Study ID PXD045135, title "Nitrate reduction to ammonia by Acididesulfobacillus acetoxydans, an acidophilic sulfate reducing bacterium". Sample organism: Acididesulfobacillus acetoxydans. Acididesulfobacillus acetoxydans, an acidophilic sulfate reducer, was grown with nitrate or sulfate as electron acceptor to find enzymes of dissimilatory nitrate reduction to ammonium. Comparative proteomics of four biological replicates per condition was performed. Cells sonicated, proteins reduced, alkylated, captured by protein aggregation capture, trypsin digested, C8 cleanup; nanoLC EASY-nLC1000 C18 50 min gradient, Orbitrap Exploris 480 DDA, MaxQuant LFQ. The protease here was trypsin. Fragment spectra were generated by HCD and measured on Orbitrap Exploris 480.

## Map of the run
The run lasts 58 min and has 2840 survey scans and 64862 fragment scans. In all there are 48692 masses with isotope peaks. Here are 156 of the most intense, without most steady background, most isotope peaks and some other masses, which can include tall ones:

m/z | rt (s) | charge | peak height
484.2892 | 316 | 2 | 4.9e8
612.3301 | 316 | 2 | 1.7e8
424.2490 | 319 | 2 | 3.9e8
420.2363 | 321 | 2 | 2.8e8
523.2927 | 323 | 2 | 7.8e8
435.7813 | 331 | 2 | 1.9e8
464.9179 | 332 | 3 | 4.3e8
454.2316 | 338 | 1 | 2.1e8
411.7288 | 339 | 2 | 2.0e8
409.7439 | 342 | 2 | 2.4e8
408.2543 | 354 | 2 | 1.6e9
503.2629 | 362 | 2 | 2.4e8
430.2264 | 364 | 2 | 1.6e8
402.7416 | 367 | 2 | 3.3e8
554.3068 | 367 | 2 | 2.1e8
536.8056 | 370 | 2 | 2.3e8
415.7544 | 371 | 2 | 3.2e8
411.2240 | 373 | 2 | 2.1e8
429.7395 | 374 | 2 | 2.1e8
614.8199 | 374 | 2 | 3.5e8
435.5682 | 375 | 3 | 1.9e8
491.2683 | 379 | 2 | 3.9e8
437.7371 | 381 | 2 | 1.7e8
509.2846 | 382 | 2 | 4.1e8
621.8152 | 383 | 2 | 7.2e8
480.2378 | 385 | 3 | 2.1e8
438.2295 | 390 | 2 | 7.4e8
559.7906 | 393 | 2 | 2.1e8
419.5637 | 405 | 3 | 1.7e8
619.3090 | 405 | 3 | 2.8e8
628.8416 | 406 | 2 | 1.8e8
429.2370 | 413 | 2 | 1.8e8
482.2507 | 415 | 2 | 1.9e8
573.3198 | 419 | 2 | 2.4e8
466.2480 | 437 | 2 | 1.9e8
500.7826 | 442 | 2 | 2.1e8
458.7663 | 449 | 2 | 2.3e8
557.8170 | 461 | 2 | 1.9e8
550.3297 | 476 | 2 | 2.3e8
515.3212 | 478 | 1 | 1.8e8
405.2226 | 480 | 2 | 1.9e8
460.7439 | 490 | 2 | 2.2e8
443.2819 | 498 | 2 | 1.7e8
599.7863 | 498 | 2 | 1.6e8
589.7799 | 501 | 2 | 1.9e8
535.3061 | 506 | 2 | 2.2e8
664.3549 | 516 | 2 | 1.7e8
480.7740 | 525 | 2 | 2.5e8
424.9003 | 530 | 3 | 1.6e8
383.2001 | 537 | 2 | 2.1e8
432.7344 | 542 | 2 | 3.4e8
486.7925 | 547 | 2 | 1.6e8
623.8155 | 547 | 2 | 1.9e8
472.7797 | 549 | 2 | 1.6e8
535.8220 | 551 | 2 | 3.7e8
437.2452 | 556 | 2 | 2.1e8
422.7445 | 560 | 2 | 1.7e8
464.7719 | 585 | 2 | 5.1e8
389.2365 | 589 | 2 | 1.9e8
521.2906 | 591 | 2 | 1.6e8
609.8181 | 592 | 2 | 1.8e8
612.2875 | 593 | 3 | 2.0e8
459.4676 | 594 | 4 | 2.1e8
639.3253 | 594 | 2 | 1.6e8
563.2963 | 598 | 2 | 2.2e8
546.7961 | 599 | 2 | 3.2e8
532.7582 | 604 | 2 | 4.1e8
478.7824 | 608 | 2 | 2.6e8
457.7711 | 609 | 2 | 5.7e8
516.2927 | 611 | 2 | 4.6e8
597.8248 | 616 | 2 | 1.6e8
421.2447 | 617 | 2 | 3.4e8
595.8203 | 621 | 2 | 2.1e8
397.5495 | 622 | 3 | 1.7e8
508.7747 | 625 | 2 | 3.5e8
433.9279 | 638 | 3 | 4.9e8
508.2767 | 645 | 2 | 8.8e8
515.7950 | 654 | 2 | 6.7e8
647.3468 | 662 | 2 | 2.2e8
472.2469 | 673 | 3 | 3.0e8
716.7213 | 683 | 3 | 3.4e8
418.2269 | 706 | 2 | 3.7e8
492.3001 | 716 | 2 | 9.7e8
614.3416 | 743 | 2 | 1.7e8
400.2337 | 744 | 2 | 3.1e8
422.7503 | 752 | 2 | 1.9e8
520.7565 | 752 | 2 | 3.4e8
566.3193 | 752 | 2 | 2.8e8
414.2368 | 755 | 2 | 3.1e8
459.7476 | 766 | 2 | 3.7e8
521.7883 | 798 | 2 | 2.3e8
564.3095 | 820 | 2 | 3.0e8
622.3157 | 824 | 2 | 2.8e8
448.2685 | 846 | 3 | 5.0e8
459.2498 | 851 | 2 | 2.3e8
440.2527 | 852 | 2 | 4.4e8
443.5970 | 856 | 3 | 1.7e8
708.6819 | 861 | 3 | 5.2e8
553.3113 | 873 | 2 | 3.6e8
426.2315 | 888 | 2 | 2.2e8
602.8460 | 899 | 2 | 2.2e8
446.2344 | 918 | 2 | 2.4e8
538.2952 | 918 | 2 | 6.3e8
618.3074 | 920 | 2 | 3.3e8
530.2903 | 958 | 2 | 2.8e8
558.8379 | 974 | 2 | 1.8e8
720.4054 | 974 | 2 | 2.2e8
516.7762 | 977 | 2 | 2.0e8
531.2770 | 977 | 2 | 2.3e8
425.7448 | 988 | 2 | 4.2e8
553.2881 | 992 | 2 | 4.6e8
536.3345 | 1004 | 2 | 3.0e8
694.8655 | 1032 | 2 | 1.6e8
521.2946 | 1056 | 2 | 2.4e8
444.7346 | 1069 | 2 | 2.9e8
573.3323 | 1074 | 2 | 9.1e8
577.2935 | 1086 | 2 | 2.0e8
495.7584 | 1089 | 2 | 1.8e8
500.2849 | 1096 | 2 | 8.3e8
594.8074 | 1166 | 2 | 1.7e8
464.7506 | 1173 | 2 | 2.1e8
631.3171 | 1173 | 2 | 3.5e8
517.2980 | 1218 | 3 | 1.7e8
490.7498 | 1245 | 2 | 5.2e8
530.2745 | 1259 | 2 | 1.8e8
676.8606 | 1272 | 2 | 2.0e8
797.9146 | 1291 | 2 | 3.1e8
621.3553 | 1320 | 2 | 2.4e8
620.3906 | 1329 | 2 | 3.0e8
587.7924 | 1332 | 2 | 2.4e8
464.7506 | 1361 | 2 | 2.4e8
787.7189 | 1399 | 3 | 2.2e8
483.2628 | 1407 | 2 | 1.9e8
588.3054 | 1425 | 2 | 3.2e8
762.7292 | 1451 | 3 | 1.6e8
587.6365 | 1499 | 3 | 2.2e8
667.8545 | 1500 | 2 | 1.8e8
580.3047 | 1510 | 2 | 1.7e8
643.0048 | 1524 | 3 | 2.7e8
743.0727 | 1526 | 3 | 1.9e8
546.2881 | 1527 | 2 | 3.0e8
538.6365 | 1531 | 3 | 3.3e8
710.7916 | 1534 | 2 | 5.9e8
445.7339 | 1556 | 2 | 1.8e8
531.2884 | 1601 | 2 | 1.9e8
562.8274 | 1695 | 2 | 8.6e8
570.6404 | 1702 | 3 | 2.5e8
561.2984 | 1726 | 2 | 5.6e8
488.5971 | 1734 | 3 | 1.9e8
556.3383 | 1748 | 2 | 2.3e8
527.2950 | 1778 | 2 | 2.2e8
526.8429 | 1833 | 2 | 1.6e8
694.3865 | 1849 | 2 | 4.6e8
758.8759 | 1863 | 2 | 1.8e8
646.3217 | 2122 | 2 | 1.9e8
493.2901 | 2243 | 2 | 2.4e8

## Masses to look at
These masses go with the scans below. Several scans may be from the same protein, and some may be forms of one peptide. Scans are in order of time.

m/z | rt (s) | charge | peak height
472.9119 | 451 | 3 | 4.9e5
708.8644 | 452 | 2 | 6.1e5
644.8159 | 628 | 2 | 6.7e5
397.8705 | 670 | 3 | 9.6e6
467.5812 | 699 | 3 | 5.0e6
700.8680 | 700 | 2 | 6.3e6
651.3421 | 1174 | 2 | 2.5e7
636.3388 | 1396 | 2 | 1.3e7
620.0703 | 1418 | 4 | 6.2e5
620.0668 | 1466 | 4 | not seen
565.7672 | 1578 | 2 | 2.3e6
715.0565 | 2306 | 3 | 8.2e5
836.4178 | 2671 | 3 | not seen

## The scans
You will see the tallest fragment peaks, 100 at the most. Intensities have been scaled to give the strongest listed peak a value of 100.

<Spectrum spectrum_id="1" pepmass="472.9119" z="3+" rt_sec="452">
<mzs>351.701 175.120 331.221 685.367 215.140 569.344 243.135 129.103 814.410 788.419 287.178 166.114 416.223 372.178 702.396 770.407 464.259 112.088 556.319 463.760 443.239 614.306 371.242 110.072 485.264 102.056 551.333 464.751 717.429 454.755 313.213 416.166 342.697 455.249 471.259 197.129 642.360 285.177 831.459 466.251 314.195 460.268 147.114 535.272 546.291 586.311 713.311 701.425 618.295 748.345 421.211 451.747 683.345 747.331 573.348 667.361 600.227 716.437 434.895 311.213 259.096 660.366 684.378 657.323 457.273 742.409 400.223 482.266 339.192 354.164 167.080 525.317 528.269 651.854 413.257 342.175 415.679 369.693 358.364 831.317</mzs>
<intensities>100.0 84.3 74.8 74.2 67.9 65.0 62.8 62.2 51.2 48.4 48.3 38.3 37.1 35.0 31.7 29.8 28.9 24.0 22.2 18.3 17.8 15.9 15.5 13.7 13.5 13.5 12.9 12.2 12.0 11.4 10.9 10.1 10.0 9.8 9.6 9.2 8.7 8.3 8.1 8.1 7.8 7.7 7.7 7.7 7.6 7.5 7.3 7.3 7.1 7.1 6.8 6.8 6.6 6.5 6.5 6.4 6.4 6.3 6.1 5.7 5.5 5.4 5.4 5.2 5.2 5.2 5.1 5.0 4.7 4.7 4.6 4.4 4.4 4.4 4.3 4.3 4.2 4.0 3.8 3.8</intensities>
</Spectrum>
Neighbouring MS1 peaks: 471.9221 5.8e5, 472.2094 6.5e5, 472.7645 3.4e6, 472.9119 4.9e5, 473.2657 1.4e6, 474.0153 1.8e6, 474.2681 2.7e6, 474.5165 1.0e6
Leading candidate: KAGVDM(ox)ETPTPVR, probability 90%
From: Oligopeptidase F (DEACI_1797, A0A8S0WN92)
Peak assignments: 102.06 [imm. E] | 112.09 [imm. R-NH3] | 175.12 [y1] | 285.18 [y5 2+] | 371.24 [y3] | 400.22 [y7 2+] | 471.26 [b5] | 551.33 [y5-H2O] | 569.34 [y5] | 618.30 [b6] | 747.33 [b7]

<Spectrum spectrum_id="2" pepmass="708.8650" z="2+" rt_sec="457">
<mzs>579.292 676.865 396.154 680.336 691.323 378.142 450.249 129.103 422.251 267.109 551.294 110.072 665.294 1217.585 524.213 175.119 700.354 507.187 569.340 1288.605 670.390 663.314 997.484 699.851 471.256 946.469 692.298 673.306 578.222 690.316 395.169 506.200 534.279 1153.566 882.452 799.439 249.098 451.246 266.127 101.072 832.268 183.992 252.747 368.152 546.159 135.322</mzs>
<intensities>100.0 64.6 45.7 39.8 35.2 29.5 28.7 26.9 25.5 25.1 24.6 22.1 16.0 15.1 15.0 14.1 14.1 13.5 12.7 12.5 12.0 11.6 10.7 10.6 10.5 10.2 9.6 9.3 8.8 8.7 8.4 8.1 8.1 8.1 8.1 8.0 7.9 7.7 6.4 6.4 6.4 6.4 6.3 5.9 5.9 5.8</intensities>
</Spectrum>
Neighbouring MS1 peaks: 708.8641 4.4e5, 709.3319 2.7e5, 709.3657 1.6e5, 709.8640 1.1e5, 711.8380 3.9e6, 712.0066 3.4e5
The same neutral mass as scan 1, at another charge and at about the same time. Shared peaks include scan 1's b5, y1 and y5.
Leading candidate: KAGVDM(ox)ETPTPVR, probability 99%
From: Oligopeptidase F (DEACI_1797, A0A8S0WN92)
Peak assignments: 175.12 [y1] | 471.26 [b5] | 569.34 [y5] | 670.39 [y6] | 676.87 [p-CH4SO 2+] | 699.85 [p-H2O 2+] | 700.35 [p-NH3 2+] | 799.44 [y7] | 946.47 [y8] | 1217.59 [y11]

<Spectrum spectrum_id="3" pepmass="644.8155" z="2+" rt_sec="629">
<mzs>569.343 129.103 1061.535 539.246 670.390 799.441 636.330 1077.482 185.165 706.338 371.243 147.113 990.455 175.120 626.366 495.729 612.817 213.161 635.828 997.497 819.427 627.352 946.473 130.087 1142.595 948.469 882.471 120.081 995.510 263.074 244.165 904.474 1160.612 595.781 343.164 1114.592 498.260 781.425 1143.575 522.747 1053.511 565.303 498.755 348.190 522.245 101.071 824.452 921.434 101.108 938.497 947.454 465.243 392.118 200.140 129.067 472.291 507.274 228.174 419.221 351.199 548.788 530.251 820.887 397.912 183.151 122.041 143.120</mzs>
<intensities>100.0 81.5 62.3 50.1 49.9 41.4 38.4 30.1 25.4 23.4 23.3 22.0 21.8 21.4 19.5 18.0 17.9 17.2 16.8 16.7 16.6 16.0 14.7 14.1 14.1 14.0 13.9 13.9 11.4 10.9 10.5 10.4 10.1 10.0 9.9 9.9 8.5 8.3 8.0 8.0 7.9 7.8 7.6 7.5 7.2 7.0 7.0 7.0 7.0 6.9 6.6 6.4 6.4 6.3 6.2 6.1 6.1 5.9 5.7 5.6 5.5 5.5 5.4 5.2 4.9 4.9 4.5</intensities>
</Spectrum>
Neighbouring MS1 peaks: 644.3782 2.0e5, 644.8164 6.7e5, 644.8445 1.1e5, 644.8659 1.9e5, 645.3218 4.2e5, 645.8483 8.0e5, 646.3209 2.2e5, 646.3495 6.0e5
Compared with scan 1, the neutral mass is about 128.10 Da lighter. The peaks in common include scan 1's y1, y3 and y5. Shifted by that mass: scan 1's b5 to 343.16 (b4 here).
Leading candidate: AGVDM(ox)ETPTPVR, probability 99%
From: Oligopeptidase F (DEACI_1797, A0A8S0WN92)
Peak assignments: 101.07 [a2] | 129.07 [b2] | 175.12 [y1] | 200.14 [a3] | 343.16 [b4] | 371.24 [y3] | 392.12 [internal DM(ox)E] | 472.29 [y4] | 522.25 [y9-H2O 2+] | 522.75 [y9-H2O 2+ isotope] | 569.34 [y5] | 612.82 [p-CH4SO 2+] | 670.39 [y6] | 781.43 [y7-H2O] | 799.44 [y7] | 882.47 [y8-CH4SO] | 946.47 [y8] | 997.50 [y9-CH4SO]
Looks chimeric with: KVLEIGETANSK/2 at m/z 644.86, with 147.11 [y1] | 228.17 [b2] | 348.19 [y3] | 706.34 [y7] | 819.43 [y8] | 948.47 [y9]

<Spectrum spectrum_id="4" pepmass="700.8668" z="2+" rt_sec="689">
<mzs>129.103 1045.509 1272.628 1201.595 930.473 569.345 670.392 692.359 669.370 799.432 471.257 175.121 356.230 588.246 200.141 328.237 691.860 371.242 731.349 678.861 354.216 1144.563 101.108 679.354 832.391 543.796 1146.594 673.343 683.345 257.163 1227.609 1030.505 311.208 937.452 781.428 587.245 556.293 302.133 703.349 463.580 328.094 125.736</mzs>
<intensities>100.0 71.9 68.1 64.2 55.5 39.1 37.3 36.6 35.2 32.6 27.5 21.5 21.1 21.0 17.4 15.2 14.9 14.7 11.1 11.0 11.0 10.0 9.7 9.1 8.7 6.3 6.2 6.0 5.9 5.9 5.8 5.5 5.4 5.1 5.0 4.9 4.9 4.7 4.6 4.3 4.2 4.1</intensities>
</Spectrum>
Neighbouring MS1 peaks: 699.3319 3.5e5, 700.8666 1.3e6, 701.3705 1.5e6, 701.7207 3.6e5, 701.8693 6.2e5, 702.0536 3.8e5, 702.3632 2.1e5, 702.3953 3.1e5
Relative to scan 1, the neutral mass is about 15.99 Da lighter. Recurring here: that scan's b5, y1, y3 and y5. Moved by the same mass: scan 1's b7 to 731.35.
Leading candidate: KAGVDMETPTPVR, probability 99%
From: Oligopeptidase F (DEACI_1797, A0A8S0WN92)
Peak assignments: 101.11 [a1] | 175.12 [y1] | 200.14 [b2] | 257.16 [b3] | 328.24 [a4] | 354.22 [y3-NH3] | 356.23 [b4] | 371.24 [y3] | 471.26 [b5] | 569.35 [y5] | 670.39 [y6] | 691.86 [p-H2O 2+] | 692.36 [p-NH3 2+] | 703.35 [a7] | 731.35 [b7] | 781.43 [y7-H2O] | 799.43 [y7] | 832.39 [b8] | 930.47 [y8] | 1030.51 [b10] | 1045.51 [y9] | 1144.56 [y10] | 1201.60 [y11] | 1272.63 [y12]

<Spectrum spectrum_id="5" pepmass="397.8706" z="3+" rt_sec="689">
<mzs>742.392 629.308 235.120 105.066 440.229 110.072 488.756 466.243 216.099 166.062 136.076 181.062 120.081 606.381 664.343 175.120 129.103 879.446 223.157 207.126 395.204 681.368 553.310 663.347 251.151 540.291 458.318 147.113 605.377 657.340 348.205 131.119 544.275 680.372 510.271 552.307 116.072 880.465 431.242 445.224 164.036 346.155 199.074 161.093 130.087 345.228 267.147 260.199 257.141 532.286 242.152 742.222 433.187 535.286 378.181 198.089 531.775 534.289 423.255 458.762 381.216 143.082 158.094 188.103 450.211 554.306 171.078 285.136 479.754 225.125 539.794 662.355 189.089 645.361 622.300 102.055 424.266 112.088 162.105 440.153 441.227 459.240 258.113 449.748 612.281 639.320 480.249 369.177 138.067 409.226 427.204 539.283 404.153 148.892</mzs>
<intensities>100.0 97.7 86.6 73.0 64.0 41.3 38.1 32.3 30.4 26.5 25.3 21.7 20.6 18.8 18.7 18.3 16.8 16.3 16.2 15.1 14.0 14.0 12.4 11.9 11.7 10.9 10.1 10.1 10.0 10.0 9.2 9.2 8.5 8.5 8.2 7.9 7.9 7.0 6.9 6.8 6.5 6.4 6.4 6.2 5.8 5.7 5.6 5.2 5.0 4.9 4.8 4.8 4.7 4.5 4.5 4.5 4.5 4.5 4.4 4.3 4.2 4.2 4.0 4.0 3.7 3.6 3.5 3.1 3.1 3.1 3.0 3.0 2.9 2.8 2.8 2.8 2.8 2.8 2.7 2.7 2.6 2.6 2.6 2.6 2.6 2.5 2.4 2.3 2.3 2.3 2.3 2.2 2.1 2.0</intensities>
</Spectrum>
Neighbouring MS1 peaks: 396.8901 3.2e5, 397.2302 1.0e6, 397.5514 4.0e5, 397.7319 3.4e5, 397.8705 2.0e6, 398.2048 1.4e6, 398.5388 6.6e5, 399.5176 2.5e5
Leading candidate: SQPHIYAGYR, probability 99%
From: Oligopeptidase F (DEACI_1797, A0A8S0WN92)
Peak assignments: 110.07 [imm. H] | 112.09 [imm. R-NH3] | 136.08 [imm. Y] | 158.09 [y1-NH3] | 175.12 [y1] | 188.10 [a2] | 198.09 [b2-H2O] | 199.07 [b2-NH3] | 207.13 [internal PH-CO] | 216.10 [b2] | 223.16 [internal HI-CO] | 235.12 [internal PH] | 251.15 [internal HI] | 348.21 [internal PHI] | 378.18 [y3-NH3] | 395.20 [y3] | 433.19 [b4-NH3] | 440.23 [y7 2+] | 450.21 [b4] | 466.24 [y4] | 488.76 [y8 2+] | 544.28 [y9-NH3 2+] | 612.28 [y5-NH3] | 629.31 [y5] | 742.39 [y6] | 879.45 [y7]

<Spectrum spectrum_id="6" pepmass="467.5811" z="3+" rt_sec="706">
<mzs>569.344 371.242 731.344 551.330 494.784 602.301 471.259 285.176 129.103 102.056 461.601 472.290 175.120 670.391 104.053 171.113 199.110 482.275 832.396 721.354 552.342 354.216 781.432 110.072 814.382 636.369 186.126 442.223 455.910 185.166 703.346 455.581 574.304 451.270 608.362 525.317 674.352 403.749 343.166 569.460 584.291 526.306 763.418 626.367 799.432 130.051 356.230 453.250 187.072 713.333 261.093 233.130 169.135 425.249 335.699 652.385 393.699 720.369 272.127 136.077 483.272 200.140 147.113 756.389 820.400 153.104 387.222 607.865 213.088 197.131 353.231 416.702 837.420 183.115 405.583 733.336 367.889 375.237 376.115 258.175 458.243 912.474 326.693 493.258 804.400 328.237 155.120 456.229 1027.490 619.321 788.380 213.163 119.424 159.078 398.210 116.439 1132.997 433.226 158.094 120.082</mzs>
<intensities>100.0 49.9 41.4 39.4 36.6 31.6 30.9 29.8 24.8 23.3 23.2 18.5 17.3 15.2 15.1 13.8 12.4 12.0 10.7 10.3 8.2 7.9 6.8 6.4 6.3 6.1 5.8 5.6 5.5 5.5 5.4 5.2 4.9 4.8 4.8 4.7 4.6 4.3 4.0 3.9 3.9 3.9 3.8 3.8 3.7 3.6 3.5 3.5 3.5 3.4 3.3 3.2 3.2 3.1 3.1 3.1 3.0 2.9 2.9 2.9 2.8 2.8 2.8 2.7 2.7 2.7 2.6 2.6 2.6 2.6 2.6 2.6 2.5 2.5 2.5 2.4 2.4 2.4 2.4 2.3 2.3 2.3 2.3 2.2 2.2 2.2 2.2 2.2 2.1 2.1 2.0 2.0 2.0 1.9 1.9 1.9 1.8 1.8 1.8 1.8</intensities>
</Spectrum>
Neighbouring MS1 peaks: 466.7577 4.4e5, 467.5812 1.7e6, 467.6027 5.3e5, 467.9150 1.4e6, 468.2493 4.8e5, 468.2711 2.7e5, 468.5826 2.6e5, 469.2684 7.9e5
Same neutral mass as scan 4, at another charge and at about the same time. Shared peaks include scan 4's b5, b7, b8, y1, y3, y5, y6 and y7.
Leading candidate: KAGVDMETPTPVR, probability 99%
From: Oligopeptidase F (DEACI_1797, A0A8S0WN92)
Peak assignments: 102.06 [imm. E] | 104.05 [imm. M] | 120.08 [b3-H2O 2+] | 158.09 [y1-NH3] | 169.14 [internal PV-CO] | 171.11 [internal TP-CO] | 175.12 [y1] | 183.12 [b2-NH3] | 186.13 [y3 2+] | 197.13 [internal PV] | 199.11 [internal TP] | 200.14 [b2] | 261.09 [internal ME] | 272.13 [internal GVD] | 285.18 [y5 2+] | 326.69 [y6-H2O 2+] | 328.24 [a4] | 335.70 [y6 2+] | 343.17 [internal AGVD] | 353.23 [y3-H2O] | 354.22 [y3-NH3] | 356.23 [b4] | 371.24 [y3] | 416.70 [b8 2+] | 453.25 [b5-H2O] | 471.26 [b5] | 472.29 [y4] | 551.33 [y5-H2O] | 569.34 [y5] | 574.30 [a6] | 584.29 [b6-H2O] | 602.30 [b6] | 652.39 [y6-H2O] | 670.39 [y6] | 703.35 [a7] | 713.33 [b7-H2O] | 731.34 [b7] | 781.43 [y7-H2O] | 799.43 [y7] | 804.40 [a8] | 814.38 [b8-H2O] | 832.40 [b8] | 912.47 [y8-H2O] | 1027.49 [y9-H2O]

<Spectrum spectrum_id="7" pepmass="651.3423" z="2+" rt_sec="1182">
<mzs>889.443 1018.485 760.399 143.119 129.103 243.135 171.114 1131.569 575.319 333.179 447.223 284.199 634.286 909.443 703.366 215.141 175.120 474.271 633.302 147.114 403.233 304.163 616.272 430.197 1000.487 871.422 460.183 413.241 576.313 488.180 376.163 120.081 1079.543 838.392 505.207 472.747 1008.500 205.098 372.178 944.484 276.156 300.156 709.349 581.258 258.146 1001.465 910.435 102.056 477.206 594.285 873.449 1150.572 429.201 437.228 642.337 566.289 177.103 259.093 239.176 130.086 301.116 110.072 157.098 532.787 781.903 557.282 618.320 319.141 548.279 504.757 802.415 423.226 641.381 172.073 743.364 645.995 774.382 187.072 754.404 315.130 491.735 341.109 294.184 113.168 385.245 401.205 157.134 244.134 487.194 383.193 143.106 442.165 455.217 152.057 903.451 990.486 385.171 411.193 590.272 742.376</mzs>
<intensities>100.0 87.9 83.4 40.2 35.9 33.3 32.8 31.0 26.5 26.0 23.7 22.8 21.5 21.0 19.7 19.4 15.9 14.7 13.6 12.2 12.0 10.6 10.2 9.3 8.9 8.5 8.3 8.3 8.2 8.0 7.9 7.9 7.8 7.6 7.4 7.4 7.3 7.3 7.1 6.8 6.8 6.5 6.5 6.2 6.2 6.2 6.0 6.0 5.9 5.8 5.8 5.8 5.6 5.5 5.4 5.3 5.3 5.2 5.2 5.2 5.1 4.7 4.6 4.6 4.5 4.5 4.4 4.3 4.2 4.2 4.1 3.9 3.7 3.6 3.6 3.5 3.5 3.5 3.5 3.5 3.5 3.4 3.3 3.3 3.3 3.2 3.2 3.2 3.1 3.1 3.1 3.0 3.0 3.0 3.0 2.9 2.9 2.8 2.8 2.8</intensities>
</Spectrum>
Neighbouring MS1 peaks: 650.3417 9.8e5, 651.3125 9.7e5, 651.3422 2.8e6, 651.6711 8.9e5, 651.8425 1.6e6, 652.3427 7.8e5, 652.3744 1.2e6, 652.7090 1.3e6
Leading candidate: GILEEGQTAVER, probability 99%
From: Oligopeptidase F (DEACI_1797, A0A8S0WN92)
Peak assignments: 102.06 [imm. E] | 143.12 [a2] | 171.11 [b2] | 175.12 [y1] | 187.07 [internal EG] | 215.14 [internal LE-CO] | 243.14 [internal LE] | 259.09 [internal EE] | 284.20 [b3] | 300.16 [internal AVE] | 304.16 [y2] | 315.13 [internal EGQ] | 372.18 [internal LEE] | 385.25 [a4] | 401.21 [internal TAVE] | 403.23 [y3] | 413.24 [b4] | 429.20 [internal LEEG] | 474.27 [y4] | 557.28 [y10-H2O 2+] | 566.29 [y10 2+] | 575.32 [y5] | 642.34 [p-H2O 2+] | 709.35 [b7-H2O] | 760.40 [y7] | 889.44 [y8] | 1001.47 [y9-NH3] | 1018.49 [y9] | 1131.57 [y10]
Looks chimeric with: M(ox)NKAELVAAVAEKTDMSK/3 at m/z 651.33, with 147.11 [y1] | 802.42 [b7] | 873.45 [b8] | 909.44 [y8] | 1079.54 [y10]

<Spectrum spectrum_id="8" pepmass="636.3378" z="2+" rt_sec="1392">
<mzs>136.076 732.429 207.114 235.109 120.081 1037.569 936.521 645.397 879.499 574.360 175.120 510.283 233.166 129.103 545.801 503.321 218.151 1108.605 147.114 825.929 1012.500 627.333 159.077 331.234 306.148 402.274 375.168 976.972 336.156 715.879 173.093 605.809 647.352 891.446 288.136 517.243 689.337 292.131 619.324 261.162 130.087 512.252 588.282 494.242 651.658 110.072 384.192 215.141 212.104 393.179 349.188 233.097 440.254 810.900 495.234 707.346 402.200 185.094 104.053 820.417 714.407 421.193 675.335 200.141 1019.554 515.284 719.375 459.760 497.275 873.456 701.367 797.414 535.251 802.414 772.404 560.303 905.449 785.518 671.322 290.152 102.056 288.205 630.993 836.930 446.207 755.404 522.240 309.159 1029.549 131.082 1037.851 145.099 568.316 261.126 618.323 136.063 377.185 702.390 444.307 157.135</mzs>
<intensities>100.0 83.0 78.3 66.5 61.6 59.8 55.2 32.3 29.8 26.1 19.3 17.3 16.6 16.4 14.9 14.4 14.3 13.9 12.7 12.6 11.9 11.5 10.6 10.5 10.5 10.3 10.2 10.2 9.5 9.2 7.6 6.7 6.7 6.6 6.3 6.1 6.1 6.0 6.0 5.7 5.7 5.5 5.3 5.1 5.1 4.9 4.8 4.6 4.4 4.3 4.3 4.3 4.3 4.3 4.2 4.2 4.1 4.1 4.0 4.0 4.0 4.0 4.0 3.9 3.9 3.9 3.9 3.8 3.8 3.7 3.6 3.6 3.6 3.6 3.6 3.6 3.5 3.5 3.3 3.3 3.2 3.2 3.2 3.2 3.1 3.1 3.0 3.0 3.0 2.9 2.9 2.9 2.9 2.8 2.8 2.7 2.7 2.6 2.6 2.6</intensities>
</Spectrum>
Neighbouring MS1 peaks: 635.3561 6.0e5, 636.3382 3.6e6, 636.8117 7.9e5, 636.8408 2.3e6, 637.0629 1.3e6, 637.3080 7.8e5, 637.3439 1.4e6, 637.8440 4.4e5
Leading candidate: YATGFSAATALAK, probability 99%
From: Oligopeptidase F (DEACI_1797, A0A8S0WN92)
Peak assignments: 120.08 [imm. F] | 129.10 [y1-H2O] | 130.09 [y1-NH3] | 131.08 [internal TG-CO] | 136.08 [imm. Y] | 145.10 [internal AT-CO] | 147.11 [y1] | 159.08 [internal TG] | 173.09 [internal AT] | 200.14 [y2-H2O] | 207.11 [a2] | 218.15 [y2] | 235.11 [b2] | 288.14 [internal TGF-H2O] | 292.13 [internal GFS] | 306.15 [internal TGF] | 331.23 [y3] | 336.16 [b3] | 375.17 [b4-H2O] | 377.19 [internal ATGF] | 393.18 [b4] | 402.27 [y4] | 440.25 [y9 2+] | 459.76 [y10-H2O 2+] | 503.32 [y5] | 510.28 [y11-H2O 2+] | 522.24 [b5-H2O] | 545.80 [y12-H2O 2+] | 574.36 [y6] | 627.33 [p-H2O 2+] | 645.40 [y7] | 732.43 [y8] | 879.50 [y9] | 936.52 [y10] | 1019.55 [y11-H2O] | 1037.57 [y11] | 1108.61 [y12]

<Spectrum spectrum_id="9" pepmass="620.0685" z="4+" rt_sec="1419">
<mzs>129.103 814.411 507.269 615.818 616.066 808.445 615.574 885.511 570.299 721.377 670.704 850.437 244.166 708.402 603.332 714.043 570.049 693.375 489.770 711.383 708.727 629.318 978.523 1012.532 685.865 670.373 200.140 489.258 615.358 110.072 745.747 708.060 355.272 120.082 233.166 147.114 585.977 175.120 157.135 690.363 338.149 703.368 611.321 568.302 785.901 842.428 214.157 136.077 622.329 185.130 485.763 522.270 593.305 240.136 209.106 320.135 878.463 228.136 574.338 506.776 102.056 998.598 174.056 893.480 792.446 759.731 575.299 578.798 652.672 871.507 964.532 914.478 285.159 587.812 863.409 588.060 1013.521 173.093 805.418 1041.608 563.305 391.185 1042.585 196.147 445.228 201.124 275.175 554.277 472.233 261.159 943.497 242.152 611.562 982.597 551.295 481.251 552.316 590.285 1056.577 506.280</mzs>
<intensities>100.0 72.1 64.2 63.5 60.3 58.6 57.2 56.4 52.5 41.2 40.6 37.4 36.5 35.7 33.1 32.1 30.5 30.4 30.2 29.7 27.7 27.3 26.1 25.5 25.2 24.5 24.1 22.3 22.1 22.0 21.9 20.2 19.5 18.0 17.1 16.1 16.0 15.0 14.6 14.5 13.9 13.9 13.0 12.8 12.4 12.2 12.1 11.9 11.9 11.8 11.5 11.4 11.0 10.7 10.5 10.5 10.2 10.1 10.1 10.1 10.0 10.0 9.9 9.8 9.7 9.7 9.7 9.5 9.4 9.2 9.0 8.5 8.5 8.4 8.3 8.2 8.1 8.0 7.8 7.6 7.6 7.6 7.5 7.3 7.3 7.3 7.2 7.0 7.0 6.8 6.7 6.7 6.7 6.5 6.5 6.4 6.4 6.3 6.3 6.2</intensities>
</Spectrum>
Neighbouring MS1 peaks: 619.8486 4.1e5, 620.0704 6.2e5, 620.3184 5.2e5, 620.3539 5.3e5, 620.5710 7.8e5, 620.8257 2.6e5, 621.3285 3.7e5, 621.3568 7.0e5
Leading candidate: EAHALAEKGEALTADRFSEIYR, probability 99%
From: Oligopeptidase F (DEACI_1797, A0A8S0WN92)
Peak assignments: 102.06 [a1] | 110.07 [imm. H] | 120.08 [imm. F] | 136.08 [imm. Y] | 173.09 [a2] | 175.12 [y1] | 320.14 [b3-H2O] | 338.15 [b3] | 445.23 [b9-H2O 2+] | 481.25 [y12 3+] | 485.76 [y7 2+] | 522.27 [b5] | 554.28 [b11 2+] | 570.05 [y20 4+] | 570.30 [y20 4+ isotope] | 575.30 [b6-H2O] | 578.80 [y9 2+] | 585.98 [y15 3+] | 587.81 [y21 4+] | 588.06 [y21 4+ isotope] | 593.31 [b6] | 615.57 [p-H2O 4+] | 615.82 [p-NH3 4+] | 616.07 [p-NH3 4+ isotope] | 629.32 [y10 2+] | 652.67 [y17 3+] | 685.87 [y11 2+] | 690.36 [y18 3+] | 714.04 [y19 3+] | 721.38 [y12 2+] | 759.73 [y20 3+] | 785.90 [y13 2+] | 805.42 [y14-H2O 2+] | 814.41 [y6] | 850.44 [b8] | 878.46 [y15 2+]
Looks chimeric with: NIGIMAHIDAGK/2 at m/z 620.33, with 147.11 [y1] | 228.14 [b2] | 275.18 [y3] | 285.16 [b3] | 711.38 [y7] | 842.43 [y8] | 1012.53 [y10]

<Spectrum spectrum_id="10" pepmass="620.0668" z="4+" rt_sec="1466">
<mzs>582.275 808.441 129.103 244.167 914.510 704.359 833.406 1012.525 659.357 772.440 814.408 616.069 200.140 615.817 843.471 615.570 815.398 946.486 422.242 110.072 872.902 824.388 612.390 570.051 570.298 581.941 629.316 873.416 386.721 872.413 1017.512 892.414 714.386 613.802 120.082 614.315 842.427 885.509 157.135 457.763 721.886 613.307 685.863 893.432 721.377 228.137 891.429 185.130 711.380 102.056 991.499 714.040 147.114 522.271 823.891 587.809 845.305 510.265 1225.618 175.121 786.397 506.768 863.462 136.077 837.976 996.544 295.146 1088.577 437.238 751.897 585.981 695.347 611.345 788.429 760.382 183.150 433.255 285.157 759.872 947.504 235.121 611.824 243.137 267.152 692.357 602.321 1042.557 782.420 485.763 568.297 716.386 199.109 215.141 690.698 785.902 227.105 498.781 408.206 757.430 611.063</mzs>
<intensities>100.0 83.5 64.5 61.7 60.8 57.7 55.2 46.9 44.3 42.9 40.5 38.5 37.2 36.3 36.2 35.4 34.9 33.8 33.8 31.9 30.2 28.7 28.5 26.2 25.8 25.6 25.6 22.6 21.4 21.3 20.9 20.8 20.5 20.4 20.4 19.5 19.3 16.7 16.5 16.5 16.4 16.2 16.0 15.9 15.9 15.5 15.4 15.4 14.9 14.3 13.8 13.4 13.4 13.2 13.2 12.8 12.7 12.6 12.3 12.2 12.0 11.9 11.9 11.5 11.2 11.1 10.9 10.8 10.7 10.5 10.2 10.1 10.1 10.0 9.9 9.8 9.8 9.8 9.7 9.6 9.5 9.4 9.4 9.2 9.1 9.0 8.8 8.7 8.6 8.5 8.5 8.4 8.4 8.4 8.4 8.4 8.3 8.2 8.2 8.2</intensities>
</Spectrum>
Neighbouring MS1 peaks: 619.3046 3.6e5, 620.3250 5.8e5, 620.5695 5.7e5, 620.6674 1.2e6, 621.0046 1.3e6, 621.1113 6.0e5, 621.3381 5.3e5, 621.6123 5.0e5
The same precursor as scan 9. Shared peaks include that scan's y7 2+, y10 2+, y11 2+, y12 2+, y13 2+, y15 3+, y20 4+ and y21 4+.
Leading candidate: EAHALAEKGEALTADRFSEIYR, probability 90%
From: Oligopeptidase F (DEACI_1797, A0A8S0WN92)
Peak assignments: 102.06 [a1] | 110.07 [imm. H] | 120.08 [imm. F] | 136.08 [imm. Y] | 175.12 [y1] | 485.76 [y7 2+] | 522.27 [b5] | 570.05 [y20 4+] | 570.30 [y20 4+ isotope] | 585.98 [y15 3+] | 587.81 [y21 4+] | 615.57 [p-H2O 4+] | 615.82 [p-NH3 4+] | 616.07 [p-NH3 4+ isotope] | 629.32 [y10 2+] | 685.86 [y11 2+] | 714.04 [b20 3+] | 721.38 [y12 2+] | 785.90 [y13 2+] | 786.40 [y13 2+ isotope] | 814.41 [y6] | 833.41 [b8-NH3]

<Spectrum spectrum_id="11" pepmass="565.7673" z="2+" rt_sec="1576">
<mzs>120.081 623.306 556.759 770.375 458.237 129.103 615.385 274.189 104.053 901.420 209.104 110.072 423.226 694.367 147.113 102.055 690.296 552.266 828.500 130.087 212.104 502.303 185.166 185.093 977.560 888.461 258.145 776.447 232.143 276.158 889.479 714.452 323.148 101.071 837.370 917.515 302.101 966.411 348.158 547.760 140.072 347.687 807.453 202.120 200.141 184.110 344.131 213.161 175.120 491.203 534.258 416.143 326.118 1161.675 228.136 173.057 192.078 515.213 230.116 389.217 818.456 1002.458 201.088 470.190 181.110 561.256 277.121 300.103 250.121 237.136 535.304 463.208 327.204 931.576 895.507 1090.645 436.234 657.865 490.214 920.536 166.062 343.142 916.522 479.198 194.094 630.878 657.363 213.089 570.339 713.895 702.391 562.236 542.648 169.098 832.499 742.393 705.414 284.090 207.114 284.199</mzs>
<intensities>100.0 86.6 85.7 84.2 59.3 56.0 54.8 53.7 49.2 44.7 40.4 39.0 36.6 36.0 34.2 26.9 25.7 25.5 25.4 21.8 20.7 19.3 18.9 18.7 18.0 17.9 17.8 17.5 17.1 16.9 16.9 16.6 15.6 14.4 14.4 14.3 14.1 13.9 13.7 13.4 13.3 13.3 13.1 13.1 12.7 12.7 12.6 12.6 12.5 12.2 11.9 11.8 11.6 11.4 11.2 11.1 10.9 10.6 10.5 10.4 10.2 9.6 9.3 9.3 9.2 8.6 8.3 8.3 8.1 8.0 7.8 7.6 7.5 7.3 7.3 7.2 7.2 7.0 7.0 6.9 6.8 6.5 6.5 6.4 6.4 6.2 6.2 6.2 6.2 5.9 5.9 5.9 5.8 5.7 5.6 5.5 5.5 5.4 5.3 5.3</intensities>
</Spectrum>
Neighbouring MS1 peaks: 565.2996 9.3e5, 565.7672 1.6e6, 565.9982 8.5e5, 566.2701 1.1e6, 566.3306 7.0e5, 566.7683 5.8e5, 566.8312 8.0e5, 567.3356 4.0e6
Leading candidate: QTMFAEFEK, probability 99%
From: Oligopeptidase F (DEACI_1797, A0A8S0WN92)
Peak assignments: 101.07 [a1] | 102.06 [imm. E] | 104.05 [imm. M] | 120.08 [imm. F] | 129.10 [y1-H2O] | 130.09 [y1-NH3] | 147.11 [y1] | 201.09 [internal AE] | 202.12 [a2] | 212.10 [b2-H2O] | 213.09 [b2-NH3] | 230.12 [b2] | 258.15 [y2-H2O] | 276.16 [y2] | 277.12 [internal EF] | 343.14 [b3-H2O] | 344.13 [b3-NH3] | 348.16 [internal FAE] | 423.23 [y3] | 479.20 [internal MFAE] | 490.21 [b4-H2O] | 491.20 [b4-NH3] | 534.26 [y4-H2O] | 552.27 [y4] | 556.76 [p-H2O 2+] | 561.26 [b5-H2O] | 562.24 [b5-NH3] | 623.31 [y5] | 690.30 [b6-H2O] | 770.38 [y6] | 837.37 [b7-H2O] | 901.42 [y7] | 966.41 [b8-H2O] | 1002.46 [y8]
Looks chimeric with: AHNIVALGLIHVPEGR/3 at m/z 566.00, with 175.12 [y1] | 209.10 [b2] | 232.14 [y2] | 323.15 [b3] | 436.23 [b4] | 458.24 [y4] | 535.30 [b5] | 694.37 [y6] | 776.45 [b8] | 807.45 [y7] | 920.54 [y8] | 977.56 [y9] | 1090.65 [y10] | 1161.68 [y11]

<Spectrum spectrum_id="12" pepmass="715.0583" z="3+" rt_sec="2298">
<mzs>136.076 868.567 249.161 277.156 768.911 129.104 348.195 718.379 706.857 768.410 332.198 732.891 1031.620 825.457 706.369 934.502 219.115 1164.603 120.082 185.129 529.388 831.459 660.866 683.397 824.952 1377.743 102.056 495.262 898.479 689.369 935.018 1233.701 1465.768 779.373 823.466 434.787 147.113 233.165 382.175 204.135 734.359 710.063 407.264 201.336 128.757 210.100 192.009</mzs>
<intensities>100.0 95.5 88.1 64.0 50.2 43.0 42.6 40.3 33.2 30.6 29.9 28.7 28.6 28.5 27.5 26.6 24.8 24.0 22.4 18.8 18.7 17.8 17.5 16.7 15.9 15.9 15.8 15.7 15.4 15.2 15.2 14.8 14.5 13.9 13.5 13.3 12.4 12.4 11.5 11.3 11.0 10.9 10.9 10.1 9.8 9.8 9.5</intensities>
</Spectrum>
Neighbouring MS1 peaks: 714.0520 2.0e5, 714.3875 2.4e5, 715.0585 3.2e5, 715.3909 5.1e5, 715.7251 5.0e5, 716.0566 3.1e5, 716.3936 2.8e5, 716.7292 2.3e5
Leading candidate: YLAFLASGSSDYPIELLRK, probability 99%
From: Oligopeptidase F (DEACI_1797, A0A8S0WN92)
Peak assignments: 102.06 [imm. E] | 120.08 [imm. F] | 129.10 [y1-H2O] | 136.08 [imm. Y] | 147.11 [y1] | 185.13 [internal LA] | 219.12 [internal AF] | 249.16 [a2] | 277.16 [b2] | 332.20 [internal LAF] | 348.20 [b3] | 434.79 [y7 2+] | 495.26 [b4] | 529.39 [y4] | 660.87 [y11 2+] | 689.37 [y12 2+] | 732.89 [y13 2+] | 768.41 [y14 2+] | 768.91 [y14 2+ isotope] | 824.95 [y15 2+] | 825.46 [y15 2+ isotope] | 868.57 [y7] | 898.48 [y16 2+] | 1031.62 [y8] | 1233.70 [y10] | 1377.74 [y12]

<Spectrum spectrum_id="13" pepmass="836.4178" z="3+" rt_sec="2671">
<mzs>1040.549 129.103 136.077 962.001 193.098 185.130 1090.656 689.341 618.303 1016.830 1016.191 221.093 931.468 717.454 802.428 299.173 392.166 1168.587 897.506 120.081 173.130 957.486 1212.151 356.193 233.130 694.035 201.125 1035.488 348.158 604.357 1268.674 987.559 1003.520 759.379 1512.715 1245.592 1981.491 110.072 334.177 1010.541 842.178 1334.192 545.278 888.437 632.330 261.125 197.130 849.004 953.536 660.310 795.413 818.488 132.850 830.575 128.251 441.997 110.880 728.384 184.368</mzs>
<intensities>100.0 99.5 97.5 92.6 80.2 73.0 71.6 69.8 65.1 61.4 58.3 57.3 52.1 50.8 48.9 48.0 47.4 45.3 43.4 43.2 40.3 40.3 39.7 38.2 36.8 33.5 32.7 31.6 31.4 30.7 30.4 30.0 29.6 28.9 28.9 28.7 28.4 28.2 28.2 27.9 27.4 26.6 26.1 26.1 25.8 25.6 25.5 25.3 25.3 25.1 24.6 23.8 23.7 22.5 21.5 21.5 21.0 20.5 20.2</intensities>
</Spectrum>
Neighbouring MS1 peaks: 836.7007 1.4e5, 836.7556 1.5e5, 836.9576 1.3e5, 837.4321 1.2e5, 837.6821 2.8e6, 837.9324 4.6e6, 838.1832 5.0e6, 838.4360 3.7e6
Leading candidate: GLNALYYGPDVVQDAEIAGEWAR, probability 90%
From: Oligopeptidase F (DEACI_1797, A0A8S0WN92)
Peak assignments: 136.08 [imm. Y] | 356.19 [b4] | 618.30 [y5] | 689.34 [y6] | 795.41 [b7] | 802.43 [y7] | 931.47 [y8] | 1245.59 [y11]

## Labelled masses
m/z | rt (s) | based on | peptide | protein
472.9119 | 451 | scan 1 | KAGVDM(ox)ETPTPVR | Oligopeptidase F (A0A8S0WN92)
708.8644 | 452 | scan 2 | KAGVDM(ox)ETPTPVR | Oligopeptidase F (A0A8S0WN92)
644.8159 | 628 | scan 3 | AGVDM(ox)ETPTPVR | Oligopeptidase F (A0A8S0WN92)
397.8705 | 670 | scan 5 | SQPHIYAGYR | Oligopeptidase F (A0A8S0WN92)
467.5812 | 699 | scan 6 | KAGVDMETPTPVR | Oligopeptidase F (A0A8S0WN92)
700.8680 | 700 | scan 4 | KAGVDMETPTPVR | Oligopeptidase F (A0A8S0WN92)
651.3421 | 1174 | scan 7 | GILEEGQTAVER | Oligopeptidase F (A0A8S0WN92)
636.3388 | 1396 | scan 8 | YATGFSAATALAK | Oligopeptidase F (A0A8S0WN92)
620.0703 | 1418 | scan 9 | EAHALAEKGEALTADRFSEIYR | Oligopeptidase F (A0A8S0WN92)
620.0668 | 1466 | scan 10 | EAHALAEKGEALTADRFSEIYR | Oligopeptidase F (A0A8S0WN92)
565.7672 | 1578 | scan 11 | QTMFAEFEK | Oligopeptidase F (A0A8S0WN92)
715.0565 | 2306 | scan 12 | YLAFLASGSSDYPIELLRK | Oligopeptidase F (A0A8S0WN92)
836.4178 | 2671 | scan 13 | GLNALYYGPDVVQDAEIAGEWAR | Oligopeptidase F (A0A8S0WN92)

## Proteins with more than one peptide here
- Scans 1, 2, 3, 4, 5, 6, 7, 8, 9, 10, 11, 12 and 13: 9 peptides of Oligopeptidase F (DEACI_1797, A0A8S0WN92). These scans cover residues 404-413, 460-513 and 526-581 of its 603 residues.